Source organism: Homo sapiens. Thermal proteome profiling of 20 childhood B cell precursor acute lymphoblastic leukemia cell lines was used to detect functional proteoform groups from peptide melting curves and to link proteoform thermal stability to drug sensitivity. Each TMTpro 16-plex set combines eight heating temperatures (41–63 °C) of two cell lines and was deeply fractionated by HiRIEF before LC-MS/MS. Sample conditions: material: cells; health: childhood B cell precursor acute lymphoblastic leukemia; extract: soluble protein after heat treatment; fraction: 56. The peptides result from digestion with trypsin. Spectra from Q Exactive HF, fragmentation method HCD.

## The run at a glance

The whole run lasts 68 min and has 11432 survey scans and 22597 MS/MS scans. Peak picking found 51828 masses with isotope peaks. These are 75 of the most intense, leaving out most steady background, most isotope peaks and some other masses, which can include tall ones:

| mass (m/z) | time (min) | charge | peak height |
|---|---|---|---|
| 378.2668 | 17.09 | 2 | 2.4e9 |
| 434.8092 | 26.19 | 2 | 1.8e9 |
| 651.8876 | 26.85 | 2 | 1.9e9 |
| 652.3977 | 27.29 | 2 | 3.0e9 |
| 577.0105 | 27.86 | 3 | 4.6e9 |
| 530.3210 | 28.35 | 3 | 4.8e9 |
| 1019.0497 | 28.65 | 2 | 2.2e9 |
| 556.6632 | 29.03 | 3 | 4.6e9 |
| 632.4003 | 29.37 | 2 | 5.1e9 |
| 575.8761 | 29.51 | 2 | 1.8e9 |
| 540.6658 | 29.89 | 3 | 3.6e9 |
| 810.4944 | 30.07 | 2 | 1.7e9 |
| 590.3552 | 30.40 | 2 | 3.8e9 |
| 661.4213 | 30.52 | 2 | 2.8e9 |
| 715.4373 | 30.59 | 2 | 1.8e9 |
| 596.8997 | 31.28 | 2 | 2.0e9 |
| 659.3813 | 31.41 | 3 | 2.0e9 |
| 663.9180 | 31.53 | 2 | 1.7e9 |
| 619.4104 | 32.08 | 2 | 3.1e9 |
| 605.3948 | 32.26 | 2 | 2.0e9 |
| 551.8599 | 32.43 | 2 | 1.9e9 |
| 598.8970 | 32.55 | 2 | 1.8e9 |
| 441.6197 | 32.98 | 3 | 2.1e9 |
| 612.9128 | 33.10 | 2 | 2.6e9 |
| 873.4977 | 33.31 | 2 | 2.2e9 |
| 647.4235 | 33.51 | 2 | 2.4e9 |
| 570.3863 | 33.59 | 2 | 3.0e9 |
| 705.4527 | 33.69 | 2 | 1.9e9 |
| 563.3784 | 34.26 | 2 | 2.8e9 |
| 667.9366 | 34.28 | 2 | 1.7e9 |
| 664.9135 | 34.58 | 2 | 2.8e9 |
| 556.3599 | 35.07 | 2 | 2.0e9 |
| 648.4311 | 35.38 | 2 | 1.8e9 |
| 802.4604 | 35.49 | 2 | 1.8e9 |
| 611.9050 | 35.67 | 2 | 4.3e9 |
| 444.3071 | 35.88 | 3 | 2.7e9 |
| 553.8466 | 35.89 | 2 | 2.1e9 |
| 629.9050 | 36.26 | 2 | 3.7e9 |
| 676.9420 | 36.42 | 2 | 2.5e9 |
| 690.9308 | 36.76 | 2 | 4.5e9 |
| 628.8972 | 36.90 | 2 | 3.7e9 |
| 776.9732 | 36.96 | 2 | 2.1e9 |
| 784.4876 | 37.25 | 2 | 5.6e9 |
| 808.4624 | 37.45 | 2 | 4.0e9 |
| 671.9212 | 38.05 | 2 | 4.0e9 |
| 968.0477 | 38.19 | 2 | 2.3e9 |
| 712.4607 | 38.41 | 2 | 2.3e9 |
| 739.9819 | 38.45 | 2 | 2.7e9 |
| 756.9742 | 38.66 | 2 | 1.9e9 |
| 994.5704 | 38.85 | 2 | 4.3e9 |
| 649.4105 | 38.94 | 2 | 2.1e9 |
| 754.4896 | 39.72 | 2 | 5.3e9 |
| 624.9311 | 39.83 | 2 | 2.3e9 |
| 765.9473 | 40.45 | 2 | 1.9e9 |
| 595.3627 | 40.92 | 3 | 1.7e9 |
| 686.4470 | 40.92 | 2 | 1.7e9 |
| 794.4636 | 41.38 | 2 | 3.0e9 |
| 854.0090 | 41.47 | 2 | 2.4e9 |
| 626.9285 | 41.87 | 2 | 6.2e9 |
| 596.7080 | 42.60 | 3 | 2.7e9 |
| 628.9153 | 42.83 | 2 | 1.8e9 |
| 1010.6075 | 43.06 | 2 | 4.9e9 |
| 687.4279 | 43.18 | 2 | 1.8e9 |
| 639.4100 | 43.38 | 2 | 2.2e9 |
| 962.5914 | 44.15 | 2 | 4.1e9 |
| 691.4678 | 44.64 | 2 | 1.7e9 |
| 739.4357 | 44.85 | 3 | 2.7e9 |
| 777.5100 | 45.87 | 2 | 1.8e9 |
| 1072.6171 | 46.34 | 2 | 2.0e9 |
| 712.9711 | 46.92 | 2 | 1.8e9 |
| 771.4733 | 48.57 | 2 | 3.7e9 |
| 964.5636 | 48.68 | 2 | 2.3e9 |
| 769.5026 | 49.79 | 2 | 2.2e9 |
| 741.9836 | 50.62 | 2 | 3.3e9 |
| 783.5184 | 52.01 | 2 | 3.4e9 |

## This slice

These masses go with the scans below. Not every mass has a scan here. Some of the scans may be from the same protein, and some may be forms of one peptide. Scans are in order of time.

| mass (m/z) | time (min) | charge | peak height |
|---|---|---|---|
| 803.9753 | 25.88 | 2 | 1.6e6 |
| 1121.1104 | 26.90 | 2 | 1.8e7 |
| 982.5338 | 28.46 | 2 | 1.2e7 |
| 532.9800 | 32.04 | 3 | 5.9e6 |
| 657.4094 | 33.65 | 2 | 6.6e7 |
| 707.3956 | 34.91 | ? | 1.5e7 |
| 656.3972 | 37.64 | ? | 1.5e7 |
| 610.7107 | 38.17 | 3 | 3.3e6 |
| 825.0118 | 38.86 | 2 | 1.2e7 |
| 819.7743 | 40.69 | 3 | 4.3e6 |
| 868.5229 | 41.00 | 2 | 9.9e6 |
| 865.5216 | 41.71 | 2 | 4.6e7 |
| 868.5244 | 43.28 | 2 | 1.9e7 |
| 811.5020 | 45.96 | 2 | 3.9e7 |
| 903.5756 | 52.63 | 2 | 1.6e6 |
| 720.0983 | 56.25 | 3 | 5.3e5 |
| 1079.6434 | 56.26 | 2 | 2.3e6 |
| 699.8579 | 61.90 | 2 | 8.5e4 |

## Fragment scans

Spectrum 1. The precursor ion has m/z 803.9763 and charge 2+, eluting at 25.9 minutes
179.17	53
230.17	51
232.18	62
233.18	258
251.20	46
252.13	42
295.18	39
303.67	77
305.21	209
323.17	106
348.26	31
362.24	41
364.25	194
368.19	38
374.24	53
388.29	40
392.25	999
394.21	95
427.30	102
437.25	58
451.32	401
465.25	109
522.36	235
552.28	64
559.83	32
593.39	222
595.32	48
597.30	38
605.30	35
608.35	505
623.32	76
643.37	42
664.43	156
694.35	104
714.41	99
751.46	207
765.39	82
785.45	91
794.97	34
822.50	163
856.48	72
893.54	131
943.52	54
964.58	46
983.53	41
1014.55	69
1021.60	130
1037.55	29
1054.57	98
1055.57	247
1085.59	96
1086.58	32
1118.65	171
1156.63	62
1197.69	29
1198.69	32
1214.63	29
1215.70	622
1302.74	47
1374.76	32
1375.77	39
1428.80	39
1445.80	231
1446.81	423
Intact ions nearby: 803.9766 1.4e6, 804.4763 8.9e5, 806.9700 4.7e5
Annotation:
ion	m/z
internal-PPG	252.13
intact tag	305.21
internal-PPGA	323.17
a1	364.25
internal-PGAAA	368.19
b1	392.25
internal-PPGAA	394.21
y1	451.32
internal-PPGAAA	465.25
y2	522.36
y10 2+	559.83
y3	593.39
y11 2+	608.35
b4	643.37
y4	664.43
b5	714.41
y5	751.46
b6	785.45
p-H2O 2+	794.97
y6	822.50
b7	856.48
y7	893.54
b8	943.52
y8	964.58
b9	1014.55
y9	1021.60
b10	1085.59
y10	1118.65
b11	1156.63
y11-H2O	1197.69
y11-H2O M+1	1198.69
y11	1215.70
Best hit: [+304.2071]-SPPGAAASAAAK[+304.2071], 99%

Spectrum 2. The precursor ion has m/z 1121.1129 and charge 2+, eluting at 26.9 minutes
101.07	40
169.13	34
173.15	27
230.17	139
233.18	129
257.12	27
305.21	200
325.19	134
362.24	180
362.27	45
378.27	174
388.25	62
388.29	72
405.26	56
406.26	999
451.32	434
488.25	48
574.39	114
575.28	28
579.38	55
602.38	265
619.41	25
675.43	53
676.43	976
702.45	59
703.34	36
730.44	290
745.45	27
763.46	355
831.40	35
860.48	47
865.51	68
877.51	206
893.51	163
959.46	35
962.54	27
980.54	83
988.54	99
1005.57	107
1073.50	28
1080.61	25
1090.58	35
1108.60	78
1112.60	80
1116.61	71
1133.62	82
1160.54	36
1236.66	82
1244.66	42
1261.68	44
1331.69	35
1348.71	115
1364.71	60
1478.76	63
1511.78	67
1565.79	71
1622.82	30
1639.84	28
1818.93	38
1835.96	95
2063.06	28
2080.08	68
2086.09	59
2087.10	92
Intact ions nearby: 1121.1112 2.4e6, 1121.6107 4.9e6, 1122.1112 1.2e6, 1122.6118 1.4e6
Annotation:
ion	m/z
immonium Q	101.07
internal-QQ	257.12
intact tag	305.21
internal-PVQ	325.19
a1	378.27
b1	406.26
y1	451.32
internal-PVQY	488.25
a3	574.39
internal-PVQYS	575.28
y2	579.38
b3	602.38
y3	676.43
a4	702.45
internal-PVQYSQ	703.34
b4	730.44
y4-H2O	745.45
y4	763.46
y5-NH3	860.48
a5	865.51
y5	877.51
b5	893.51
b6	980.54
y6-NH3	988.54
y6	1005.57
a7	1080.61
b7-H2O	1090.58
b7	1108.60
p-NH3 2+	1112.60
y7-NH3	1116.61
y7	1133.62
b8	1236.66
y8-NH3	1244.66
y8	1261.68
y9-NH3	1331.69
y9	1348.71
b9	1364.71
b10	1478.76
y10	1511.78
b11	1565.79
y11-NH3	1622.82
y11	1639.84
y13-NH3	1818.93
y13	1835.96
Best hit: [+304.2071]-TPVQYSQQQNSPQK[+304.2071], 99%

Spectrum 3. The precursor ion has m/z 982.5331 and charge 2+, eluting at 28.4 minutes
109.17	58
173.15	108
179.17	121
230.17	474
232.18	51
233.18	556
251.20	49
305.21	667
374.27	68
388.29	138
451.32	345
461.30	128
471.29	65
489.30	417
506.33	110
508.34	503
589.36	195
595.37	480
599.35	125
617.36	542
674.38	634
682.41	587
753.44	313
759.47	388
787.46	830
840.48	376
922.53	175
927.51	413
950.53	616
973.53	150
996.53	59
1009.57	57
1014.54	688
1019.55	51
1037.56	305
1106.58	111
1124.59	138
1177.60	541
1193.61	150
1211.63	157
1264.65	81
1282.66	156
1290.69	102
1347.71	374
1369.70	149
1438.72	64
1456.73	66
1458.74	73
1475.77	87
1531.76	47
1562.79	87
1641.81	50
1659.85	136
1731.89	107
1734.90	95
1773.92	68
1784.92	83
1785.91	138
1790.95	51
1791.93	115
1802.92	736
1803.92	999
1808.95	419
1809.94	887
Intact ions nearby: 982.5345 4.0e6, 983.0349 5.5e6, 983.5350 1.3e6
Annotation:
ion	m/z
intact tag	305.21
a1	374.27
y1	451.32
a2	461.30
b2-H2O	471.29
b2	489.30
y2	508.34
a3	589.36
y3	595.37
b3-H2O	599.35
b3	617.36
b4	674.38
y4	682.41
y5	753.44
a5	759.47
b5	787.46
y6	840.48
a6	922.53
y7	927.51
b6	950.53
p-H2O 2+	973.53
y8-H2O	996.53
a7	1009.57
y8	1014.54
b7-H2O	1019.55
b7	1037.56
b8-H2O	1106.58
b8	1124.59
y9	1177.60
b9-H2O	1193.61
b9	1211.63
b10-H2O	1264.65
b10	1282.66
y10	1290.69
y11	1347.71
b11	1369.70
b12-H2O	1438.72
b12	1456.73
y12-NH3	1458.74
y12	1475.77
y13	1562.79
Best hit: [+304.2071]-PSQGLYSSSASSGK[+304.2071], 99%

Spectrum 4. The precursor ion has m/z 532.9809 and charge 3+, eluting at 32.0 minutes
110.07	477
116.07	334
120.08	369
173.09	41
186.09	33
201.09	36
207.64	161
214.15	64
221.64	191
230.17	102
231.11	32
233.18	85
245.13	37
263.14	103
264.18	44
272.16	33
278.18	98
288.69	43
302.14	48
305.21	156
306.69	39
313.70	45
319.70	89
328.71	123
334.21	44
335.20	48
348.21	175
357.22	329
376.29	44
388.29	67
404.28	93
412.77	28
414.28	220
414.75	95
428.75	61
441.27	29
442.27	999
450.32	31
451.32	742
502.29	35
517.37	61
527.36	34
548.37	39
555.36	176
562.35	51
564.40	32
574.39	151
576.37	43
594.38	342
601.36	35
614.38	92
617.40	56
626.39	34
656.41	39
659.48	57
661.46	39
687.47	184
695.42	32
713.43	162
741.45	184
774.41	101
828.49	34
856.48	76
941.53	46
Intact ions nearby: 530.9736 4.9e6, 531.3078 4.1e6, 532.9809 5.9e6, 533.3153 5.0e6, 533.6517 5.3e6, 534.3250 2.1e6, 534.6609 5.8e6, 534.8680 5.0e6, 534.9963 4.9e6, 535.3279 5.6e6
Annotation:
ion	m/z
immonium H	110.07
immonium F	120.08
internal-GE[+14.0157]-CO	173.09
internal-GE[+14.0157]	201.09
b1 2+	221.64
internal-LTG	272.16
b2 2+	278.18
y2-H2O 2+	288.69
internal-TGE[+14.0157]	302.14
intact tag	305.21
b3-H2O 2+	319.70
b3 2+	328.71
b4-H2O 2+	348.21
b4 2+	357.22
a1	414.28
b5 2+	428.75
b1	442.27
y1	451.32
a2	527.36
b2	555.36
y2-H2O	576.37
y2	594.38
b3	656.41
b4-H2O	695.42
b4	713.43
y3	741.45
a5	828.49
b5	856.48
y5	941.53
Best hit: [+304.2071]-HLTGE[+14.0157]FE[+14.0157]K[+304.2071], 90%

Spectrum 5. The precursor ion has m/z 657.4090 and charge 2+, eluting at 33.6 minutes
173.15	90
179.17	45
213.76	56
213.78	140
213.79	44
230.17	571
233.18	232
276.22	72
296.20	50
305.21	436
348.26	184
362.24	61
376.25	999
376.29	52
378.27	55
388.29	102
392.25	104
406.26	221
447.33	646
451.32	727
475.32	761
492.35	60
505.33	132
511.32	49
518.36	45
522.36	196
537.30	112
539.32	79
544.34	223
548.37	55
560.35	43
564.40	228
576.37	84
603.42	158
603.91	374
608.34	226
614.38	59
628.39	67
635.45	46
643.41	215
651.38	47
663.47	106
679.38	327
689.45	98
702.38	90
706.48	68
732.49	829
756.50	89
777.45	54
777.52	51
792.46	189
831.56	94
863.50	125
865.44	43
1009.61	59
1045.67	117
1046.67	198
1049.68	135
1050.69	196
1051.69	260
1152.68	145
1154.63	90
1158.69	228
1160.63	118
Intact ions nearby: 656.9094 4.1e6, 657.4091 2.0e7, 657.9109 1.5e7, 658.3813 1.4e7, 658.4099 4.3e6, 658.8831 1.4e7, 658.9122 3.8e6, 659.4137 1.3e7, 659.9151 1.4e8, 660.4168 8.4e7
Annotation:
ion	m/z
intact tag	305.21
a1	378.27
b1	406.26
y1	451.32
y2-NH3	505.33
y2	522.36
b2	537.30
b3	608.34
y3	635.45
a4	651.38
b4	679.38
y4-NH3	689.45
y4	706.48
y5	777.52
b5	792.46
b6	863.50
Best hit: [+304.2071]-TMAALAK[+304.2071], 99%

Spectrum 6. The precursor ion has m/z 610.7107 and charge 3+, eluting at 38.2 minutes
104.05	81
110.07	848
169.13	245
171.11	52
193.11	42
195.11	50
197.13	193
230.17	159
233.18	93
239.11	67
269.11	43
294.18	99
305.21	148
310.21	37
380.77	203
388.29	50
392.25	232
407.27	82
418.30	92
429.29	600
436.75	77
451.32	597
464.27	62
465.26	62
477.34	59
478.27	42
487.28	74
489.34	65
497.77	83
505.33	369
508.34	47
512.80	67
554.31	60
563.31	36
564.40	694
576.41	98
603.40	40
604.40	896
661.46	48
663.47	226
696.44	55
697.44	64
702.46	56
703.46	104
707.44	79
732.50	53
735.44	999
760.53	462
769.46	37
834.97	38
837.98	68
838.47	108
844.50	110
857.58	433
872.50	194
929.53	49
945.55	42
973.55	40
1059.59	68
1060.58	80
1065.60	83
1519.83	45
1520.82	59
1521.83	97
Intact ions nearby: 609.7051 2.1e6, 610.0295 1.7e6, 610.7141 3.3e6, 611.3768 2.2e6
Annotation:
ion	m/z
immonium M	104.05
immonium H	110.07
internal-PV-CO	169.13
internal-PP	195.11
internal-PV	197.13
internal-HT	239.11
internal-MH	269.11
internal-PPV	294.18
intact tag	305.21
internal-PVL	310.21
y4 2+	380.77
b1	392.25
internal-PPVL	407.27
y5 2+	429.29
b5 2+	436.75
y1	451.32
a2	477.34
b6-H2O 2+	478.27
b6 2+	487.28
b2	505.33
y2	564.40
a3	576.41
b3	604.40
y3	663.47
a4	707.44
b4	735.44
y4	760.53
a5	844.50
y5	857.58
b5	872.50
a6	945.55
b6	973.55
Best hit: [+304.2071]-SLVMHTPPVLK[+304.2071], 99%

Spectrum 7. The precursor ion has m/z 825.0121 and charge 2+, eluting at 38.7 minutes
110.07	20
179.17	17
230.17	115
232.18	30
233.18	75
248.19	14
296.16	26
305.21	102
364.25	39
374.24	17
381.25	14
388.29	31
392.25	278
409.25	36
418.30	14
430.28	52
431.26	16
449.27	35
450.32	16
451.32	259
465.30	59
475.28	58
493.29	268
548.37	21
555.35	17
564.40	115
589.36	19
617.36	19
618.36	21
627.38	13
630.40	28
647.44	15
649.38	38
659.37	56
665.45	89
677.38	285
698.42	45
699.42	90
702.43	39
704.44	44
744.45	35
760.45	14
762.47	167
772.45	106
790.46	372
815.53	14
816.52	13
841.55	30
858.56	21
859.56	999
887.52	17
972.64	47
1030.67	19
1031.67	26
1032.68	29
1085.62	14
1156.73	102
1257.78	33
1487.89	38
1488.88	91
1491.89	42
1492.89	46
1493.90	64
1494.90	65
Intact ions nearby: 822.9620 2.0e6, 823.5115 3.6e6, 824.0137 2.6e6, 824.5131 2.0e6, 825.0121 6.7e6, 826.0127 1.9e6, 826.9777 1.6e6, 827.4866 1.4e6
Annotation:
ion	m/z
internal-PPT	296.16
intact tag	305.21
a1	364.25
b1	392.25
internal-LPPT	409.25
y5 2+	430.28
y1	451.32
a2	465.30
b2-H2O	475.28
b2	493.29
y2	564.40
y3-H2O	647.44
a4	649.38
b4-H2O	659.37
y3	665.45
b4	677.38
a5	762.47
b5-H2O	772.45
b5	790.46
y5-H2O	841.55
y5	859.56
b6	887.52
y6	972.64
b8	1085.62
y8	1156.73
y9	1257.78
Best hit: [+304.2071]-STPSLPPTLK[+304.2071], 99%

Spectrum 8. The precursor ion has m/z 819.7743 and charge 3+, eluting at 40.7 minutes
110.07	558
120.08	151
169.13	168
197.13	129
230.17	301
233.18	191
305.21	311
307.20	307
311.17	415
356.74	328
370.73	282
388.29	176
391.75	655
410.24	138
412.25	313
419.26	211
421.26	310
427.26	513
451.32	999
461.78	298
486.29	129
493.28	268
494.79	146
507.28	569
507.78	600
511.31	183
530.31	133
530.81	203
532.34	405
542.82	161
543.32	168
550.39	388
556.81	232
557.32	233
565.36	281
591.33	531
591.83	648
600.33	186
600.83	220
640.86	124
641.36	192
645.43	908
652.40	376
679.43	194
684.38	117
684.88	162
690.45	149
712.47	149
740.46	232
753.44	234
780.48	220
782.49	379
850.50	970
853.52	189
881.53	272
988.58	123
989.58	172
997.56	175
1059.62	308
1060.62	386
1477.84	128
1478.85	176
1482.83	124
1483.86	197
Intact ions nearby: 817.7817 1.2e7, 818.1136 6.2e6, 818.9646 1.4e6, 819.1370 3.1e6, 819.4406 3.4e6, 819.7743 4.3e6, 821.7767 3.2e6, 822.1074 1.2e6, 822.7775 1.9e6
Annotation:
ion	m/z
immonium H	110.07
immonium F	120.08
intact tag	305.21
b4 2+	391.75
b1	419.26
b5 2+	427.26
y1	451.32
b6 2+	507.28
b6 2+ M+1	507.78
b2	532.34
b7 2+	556.81
b7 2+ M+1	557.32
y2	565.36
b8-H2O 2+	591.33
b8-H2O 2+ M+1	591.83
b8 2+	600.33
b8 2+ M+1	600.83
b9-H2O 2+	640.86
b9-NH3 2+	641.36
b3	645.43
y3	652.40
y4	753.44
b4	782.49
y5	850.50
b5	853.52
y6	997.56
Best hit: [+304.2071]-NILHAC[+57.0215]VSVC[+57.0215]FPTSNK[+304.2071] with an M+2 precursor, 99%

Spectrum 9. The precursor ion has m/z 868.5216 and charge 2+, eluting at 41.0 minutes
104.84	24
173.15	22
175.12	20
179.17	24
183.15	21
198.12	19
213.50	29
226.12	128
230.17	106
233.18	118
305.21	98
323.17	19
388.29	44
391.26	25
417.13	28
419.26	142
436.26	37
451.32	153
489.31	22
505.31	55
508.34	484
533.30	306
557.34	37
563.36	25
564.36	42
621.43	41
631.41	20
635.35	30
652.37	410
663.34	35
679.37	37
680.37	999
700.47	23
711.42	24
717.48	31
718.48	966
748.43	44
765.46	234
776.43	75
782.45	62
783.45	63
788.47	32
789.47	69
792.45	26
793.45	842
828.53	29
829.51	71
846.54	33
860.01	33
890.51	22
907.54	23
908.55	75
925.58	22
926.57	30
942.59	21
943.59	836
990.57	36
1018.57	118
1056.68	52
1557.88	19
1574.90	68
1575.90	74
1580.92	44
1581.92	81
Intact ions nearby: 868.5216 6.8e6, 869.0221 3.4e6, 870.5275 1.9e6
Annotation:
ion	m/z
internal-PQ-CO	198.12
internal-PQ	226.12
intact tag	305.21
internal-PQP	323.17
a1	391.26
b1	419.26
internal-IPQP	436.26
y1	451.32
a2	505.31
y2	508.34
b2	533.30
y3	621.43
a3	652.37
b3-NH3	663.34
b3	680.37
y4-H2O	700.47
y4	718.48
a4	765.46
b4-NH3	776.43
b4	793.45
y5-NH3	829.51
y5	846.54
p-NH3 2+	860.01
b5	890.51
y6-NH3	926.57
y6	943.59
a6	990.57
b6	1018.57
y7	1056.68
Best hit: [+304.2071]-NNFIPQPIGK[+304.2071], 99%

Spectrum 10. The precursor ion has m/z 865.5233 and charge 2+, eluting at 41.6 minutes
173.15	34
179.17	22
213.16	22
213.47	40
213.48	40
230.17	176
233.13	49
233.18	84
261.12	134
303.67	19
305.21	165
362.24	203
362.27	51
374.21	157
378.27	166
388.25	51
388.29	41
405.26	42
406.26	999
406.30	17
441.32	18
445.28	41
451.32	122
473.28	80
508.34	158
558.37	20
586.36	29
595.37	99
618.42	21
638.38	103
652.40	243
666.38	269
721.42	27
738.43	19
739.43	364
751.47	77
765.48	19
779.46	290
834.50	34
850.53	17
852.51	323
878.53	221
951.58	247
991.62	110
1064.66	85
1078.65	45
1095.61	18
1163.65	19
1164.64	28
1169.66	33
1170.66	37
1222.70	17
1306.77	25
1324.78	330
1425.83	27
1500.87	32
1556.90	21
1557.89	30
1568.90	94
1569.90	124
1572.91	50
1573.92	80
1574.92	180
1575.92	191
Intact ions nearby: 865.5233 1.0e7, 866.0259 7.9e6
Annotation:
ion	m/z
internal-IV	213.16
internal-PY-CO	233.13
internal-PY	261.12
intact tag	305.21
internal-PYI	374.21
a1	378.27
b1	406.26
y1	451.32
internal-PYIV	473.28
y2	508.34
internal-PYIVL	586.36
y3	595.37
a3	638.38
y4	652.40
b3	666.38
y5-H2O	721.42
y5	739.43
a4	751.47
b4	779.46
y6-H2O	834.50
a5	850.53
y6	852.51
b5	878.53
y7	951.58
b6	991.62
y8	1064.66
b7	1078.65
b9	1222.70
y10-H2O	1306.77
y10	1324.78
Best hit: [+304.2071]-TPYIVLSGSGK[+304.2071], 99%

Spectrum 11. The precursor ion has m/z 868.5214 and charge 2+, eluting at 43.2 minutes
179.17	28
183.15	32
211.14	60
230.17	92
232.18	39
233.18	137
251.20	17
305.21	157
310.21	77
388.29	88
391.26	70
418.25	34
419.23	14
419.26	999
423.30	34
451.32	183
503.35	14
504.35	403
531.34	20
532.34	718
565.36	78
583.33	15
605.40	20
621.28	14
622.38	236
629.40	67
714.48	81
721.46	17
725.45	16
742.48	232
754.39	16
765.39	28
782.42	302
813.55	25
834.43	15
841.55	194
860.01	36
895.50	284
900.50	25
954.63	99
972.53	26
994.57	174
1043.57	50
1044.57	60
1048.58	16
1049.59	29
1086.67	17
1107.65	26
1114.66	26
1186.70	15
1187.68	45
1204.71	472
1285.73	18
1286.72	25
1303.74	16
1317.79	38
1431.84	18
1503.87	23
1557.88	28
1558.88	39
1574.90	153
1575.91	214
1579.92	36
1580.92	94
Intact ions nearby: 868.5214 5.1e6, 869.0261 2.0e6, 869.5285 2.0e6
Annotation:
ion	m/z
internal-IP-CO	183.15
internal-IP	211.14
intact tag	305.21
internal-PIV	310.21
a1	391.26
b1	419.26
internal-IPIV	423.30
y1	451.32
a2	504.35
b2	532.34
y2	565.36
internal-PIVLC[+57.0215]	583.33
y3	622.38
b3	629.40
a4	714.48
b4-NH3	725.45
b4	742.48
y4-NH3	765.39
y4	782.42
a5	813.55
b5	841.55
p-NH3 2+	860.01
y5	895.50
b6	954.63
y6	994.57
a7	1086.67
y7	1107.65
b7	1114.66
y8-NH3	1187.68
y8	1204.71
b9	1285.73
y9	1317.79
Best hit: [+304.2071]-NIPIVLC[+57.0215]GNK[+304.2071], 99%

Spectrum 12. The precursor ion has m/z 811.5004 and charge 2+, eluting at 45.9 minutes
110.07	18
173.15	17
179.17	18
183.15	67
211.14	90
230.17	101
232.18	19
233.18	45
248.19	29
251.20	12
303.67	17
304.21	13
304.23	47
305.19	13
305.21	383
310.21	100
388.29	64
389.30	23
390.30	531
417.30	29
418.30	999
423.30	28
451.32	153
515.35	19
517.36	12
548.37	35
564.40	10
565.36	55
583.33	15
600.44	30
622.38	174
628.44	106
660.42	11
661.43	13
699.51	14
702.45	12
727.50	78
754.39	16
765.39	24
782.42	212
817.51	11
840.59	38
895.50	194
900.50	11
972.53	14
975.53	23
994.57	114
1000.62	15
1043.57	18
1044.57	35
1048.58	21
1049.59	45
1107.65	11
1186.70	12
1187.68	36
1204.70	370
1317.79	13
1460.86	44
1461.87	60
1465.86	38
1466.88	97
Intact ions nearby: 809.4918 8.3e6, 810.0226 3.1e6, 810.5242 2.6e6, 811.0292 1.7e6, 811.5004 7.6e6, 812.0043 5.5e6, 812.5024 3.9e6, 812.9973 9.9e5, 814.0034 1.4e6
Against scan 11, this peptide measures about 114.04 Da lighter. Shared peaks include scan 11's y1, y2, y3, y4, y5, y6, y7 and y8. Shifted by that mass: that scan's b2 to 418.30 (b1 here), b3 to 515.35 (b2 here), b4 to 628.44 (b3 here), b5 to 727.50 (b4 here), b6 to 840.59 (b5 here).
Annotation:
ion	m/z
internal-PI-CO	183.15
internal-PI	211.14
intact tag	305.21
internal-PIV	310.21
a1	390.30
b1	418.30
internal-PIVL	423.30
y1	451.32
b2	515.35
y2	565.36
internal-PIVLC[+57.0215]	583.33
a3	600.44
y3	622.38
b3	628.44
a4	699.51
b4	727.50
y4-NH3	765.39
y4	782.42
b5	840.59
y5	895.50
y6	994.57
b6	1000.62
y7	1107.65
y8-NH3	1187.68
y8	1204.70
Best hit: [+304.2071]-IPIVLC[+57.0215]GNK[+304.2071], 99%

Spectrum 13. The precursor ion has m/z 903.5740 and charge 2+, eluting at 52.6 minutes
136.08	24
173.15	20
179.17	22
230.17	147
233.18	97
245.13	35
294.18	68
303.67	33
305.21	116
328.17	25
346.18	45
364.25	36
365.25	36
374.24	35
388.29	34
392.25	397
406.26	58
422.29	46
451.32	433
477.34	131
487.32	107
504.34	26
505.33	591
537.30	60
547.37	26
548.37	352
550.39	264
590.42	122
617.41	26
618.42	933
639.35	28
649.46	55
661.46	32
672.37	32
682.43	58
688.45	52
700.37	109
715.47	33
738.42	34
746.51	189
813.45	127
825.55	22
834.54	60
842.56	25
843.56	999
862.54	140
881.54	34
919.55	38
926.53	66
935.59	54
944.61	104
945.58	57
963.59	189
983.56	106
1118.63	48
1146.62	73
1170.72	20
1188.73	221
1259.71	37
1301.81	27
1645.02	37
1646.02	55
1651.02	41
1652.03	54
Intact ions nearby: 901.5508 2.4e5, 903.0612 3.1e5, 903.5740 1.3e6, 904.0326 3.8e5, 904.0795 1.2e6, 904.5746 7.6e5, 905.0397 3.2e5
Annotation:
ion	m/z
internal-PF	245.13
internal-PPV	294.18
intact tag	305.21
internal-PFT-H2O	328.17
internal-PFT	346.18
a1	364.25
b1	392.25
y5 2+	422.29
y1	451.32
a2	477.34
b2-H2O	487.32
b2	505.33
y2	550.39
a3	590.42
b3	618.42
internal-PFTPPV	639.35
y3	649.46
b4	715.47
y4	746.51
a5	834.54
y5	843.56
b5	862.54
a6	935.59
y6	944.61
b6-H2O	945.58
b6	963.59
y8-H2O	1170.72
y8	1188.73
y9	1301.81
Best hit: [+304.2071]-SILPFTPPVVK[+304.2071], 99%

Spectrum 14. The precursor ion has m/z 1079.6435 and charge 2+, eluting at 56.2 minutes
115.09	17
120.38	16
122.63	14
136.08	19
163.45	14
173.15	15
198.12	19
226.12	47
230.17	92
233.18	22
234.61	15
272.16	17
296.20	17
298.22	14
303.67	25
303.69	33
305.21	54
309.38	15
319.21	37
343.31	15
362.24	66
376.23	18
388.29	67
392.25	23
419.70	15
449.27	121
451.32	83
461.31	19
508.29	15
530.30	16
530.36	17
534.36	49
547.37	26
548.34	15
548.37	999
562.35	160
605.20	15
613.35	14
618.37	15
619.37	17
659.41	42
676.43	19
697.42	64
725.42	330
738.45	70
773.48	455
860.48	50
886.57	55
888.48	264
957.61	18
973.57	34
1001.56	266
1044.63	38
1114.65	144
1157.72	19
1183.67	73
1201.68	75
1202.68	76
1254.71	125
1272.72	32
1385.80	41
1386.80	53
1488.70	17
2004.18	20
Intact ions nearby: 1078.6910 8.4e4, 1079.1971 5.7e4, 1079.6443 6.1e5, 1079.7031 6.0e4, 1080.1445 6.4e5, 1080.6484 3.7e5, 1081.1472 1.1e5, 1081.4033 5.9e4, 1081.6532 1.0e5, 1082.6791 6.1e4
Annotation:
ion	m/z
immonium Y	136.08
internal-PQ-CO	198.12
internal-PQ	226.12
internal-LSA	272.16
intact tag	305.21
b1	362.24
b2	449.27
y1	451.32
y2-H2O	530.36
a3	534.36
y2	548.37
b3	562.35
y3-NH3	659.41
y3	676.43
a4	697.42
b4	725.42
y4	773.48
a5	860.48
y5	886.57
b5	888.48
y6	957.61
a6	973.57
b6	1001.56
y7	1044.63
b7	1114.65
y8	1157.72
b8-H2O	1183.67
b8	1201.68
b8 M+1	1202.68
b9-H2O	1254.71
b9	1272.72
b10	1385.80
b10 M+1	1386.80
Best hit: [+304.2071]-GSLYYLLSALPQPK[+304.2071], 99%

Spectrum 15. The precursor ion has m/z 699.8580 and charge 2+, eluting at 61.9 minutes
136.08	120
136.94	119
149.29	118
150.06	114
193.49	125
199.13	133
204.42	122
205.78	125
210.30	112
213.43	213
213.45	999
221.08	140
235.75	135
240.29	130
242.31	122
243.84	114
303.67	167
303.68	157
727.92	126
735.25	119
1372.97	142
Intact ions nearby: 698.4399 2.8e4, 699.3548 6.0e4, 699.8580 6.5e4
Annotation: -
Best hit: unknown

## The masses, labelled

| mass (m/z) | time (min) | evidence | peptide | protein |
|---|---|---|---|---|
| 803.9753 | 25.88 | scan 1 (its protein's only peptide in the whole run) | [+304.2071]-SPPGAAASAAAK[+304.2071] | IRF2BP2 (rests on one peptide) |
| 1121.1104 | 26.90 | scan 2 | [+304.2071]-TPVQYSQQQNSPQK[+304.2071] | MKI67 |
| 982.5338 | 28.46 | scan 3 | [+304.2071]-PSQGLYSSSASSGK[+304.2071] | UBR5 |
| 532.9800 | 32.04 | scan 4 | [+304.2071]-HLTGE[+14.0157]FE[+14.0157]K[+304.2071] | RAN |
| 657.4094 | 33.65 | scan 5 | [+304.2071]-TMAALAK[+304.2071] | PRKAR1A |
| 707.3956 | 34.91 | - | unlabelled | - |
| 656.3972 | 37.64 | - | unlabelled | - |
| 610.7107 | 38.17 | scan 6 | [+304.2071]-SLVMHTPPVLK[+304.2071] | MKI67 |
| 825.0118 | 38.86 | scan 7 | [+304.2071]-STPSLPPTLK[+304.2071] | APEH |
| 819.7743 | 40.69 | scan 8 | [+304.2071]-NILHAC[+57.0215]VSVC[+57.0215]FPTSNK[+304.2071] with an M+2 precursor | UBR5 |
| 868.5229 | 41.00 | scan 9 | [+304.2071]-NNFIPQPIGK[+304.2071] | UBR5 |
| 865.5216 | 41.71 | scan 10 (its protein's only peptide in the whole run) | [+304.2071]-TPYIVLSGSGK[+304.2071] | SART1 (rests on one peptide) |
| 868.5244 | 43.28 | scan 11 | [+304.2071]-NIPIVLC[+57.0215]GNK[+304.2071] | RAN |
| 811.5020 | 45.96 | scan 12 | [+304.2071]-IPIVLC[+57.0215]GNK[+304.2071] | RAN |
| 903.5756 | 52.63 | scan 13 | [+304.2071]-SILPFTPPVVK[+304.2071] | SMAD2 |
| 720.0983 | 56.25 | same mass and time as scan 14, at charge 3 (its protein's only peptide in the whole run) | [+304.2071]-GSLYYLLSALPQPK[+304.2071] | PGGHG (rests on one peptide) |
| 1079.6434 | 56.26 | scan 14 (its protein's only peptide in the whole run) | [+304.2071]-GSLYYLLSALPQPK[+304.2071] | PGGHG (rests on one peptide) |
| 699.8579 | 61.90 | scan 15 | unlabelled | - |

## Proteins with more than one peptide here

- Scans 2 and 6: 2 peptides of Proliferation marker protein Ki-67 (MKI67, P46013). These scans cover residues 347-360 and 538-548 of its 3256 residues.
- Scans 3, 8 and 9: 3 peptides of E3 ubiquitin-protein ligase UBR5 (UBR5, O95071). These scans cover residues 921-936, 1450-1459 and 2070-2083 of its 2799 residues.
- Scans 4, 11 and 12: 3 peptides of GTP-binding nuclear protein Ran (RAN, P62826). These scans cover residues 30-37 and 114-123 of its 216 residues.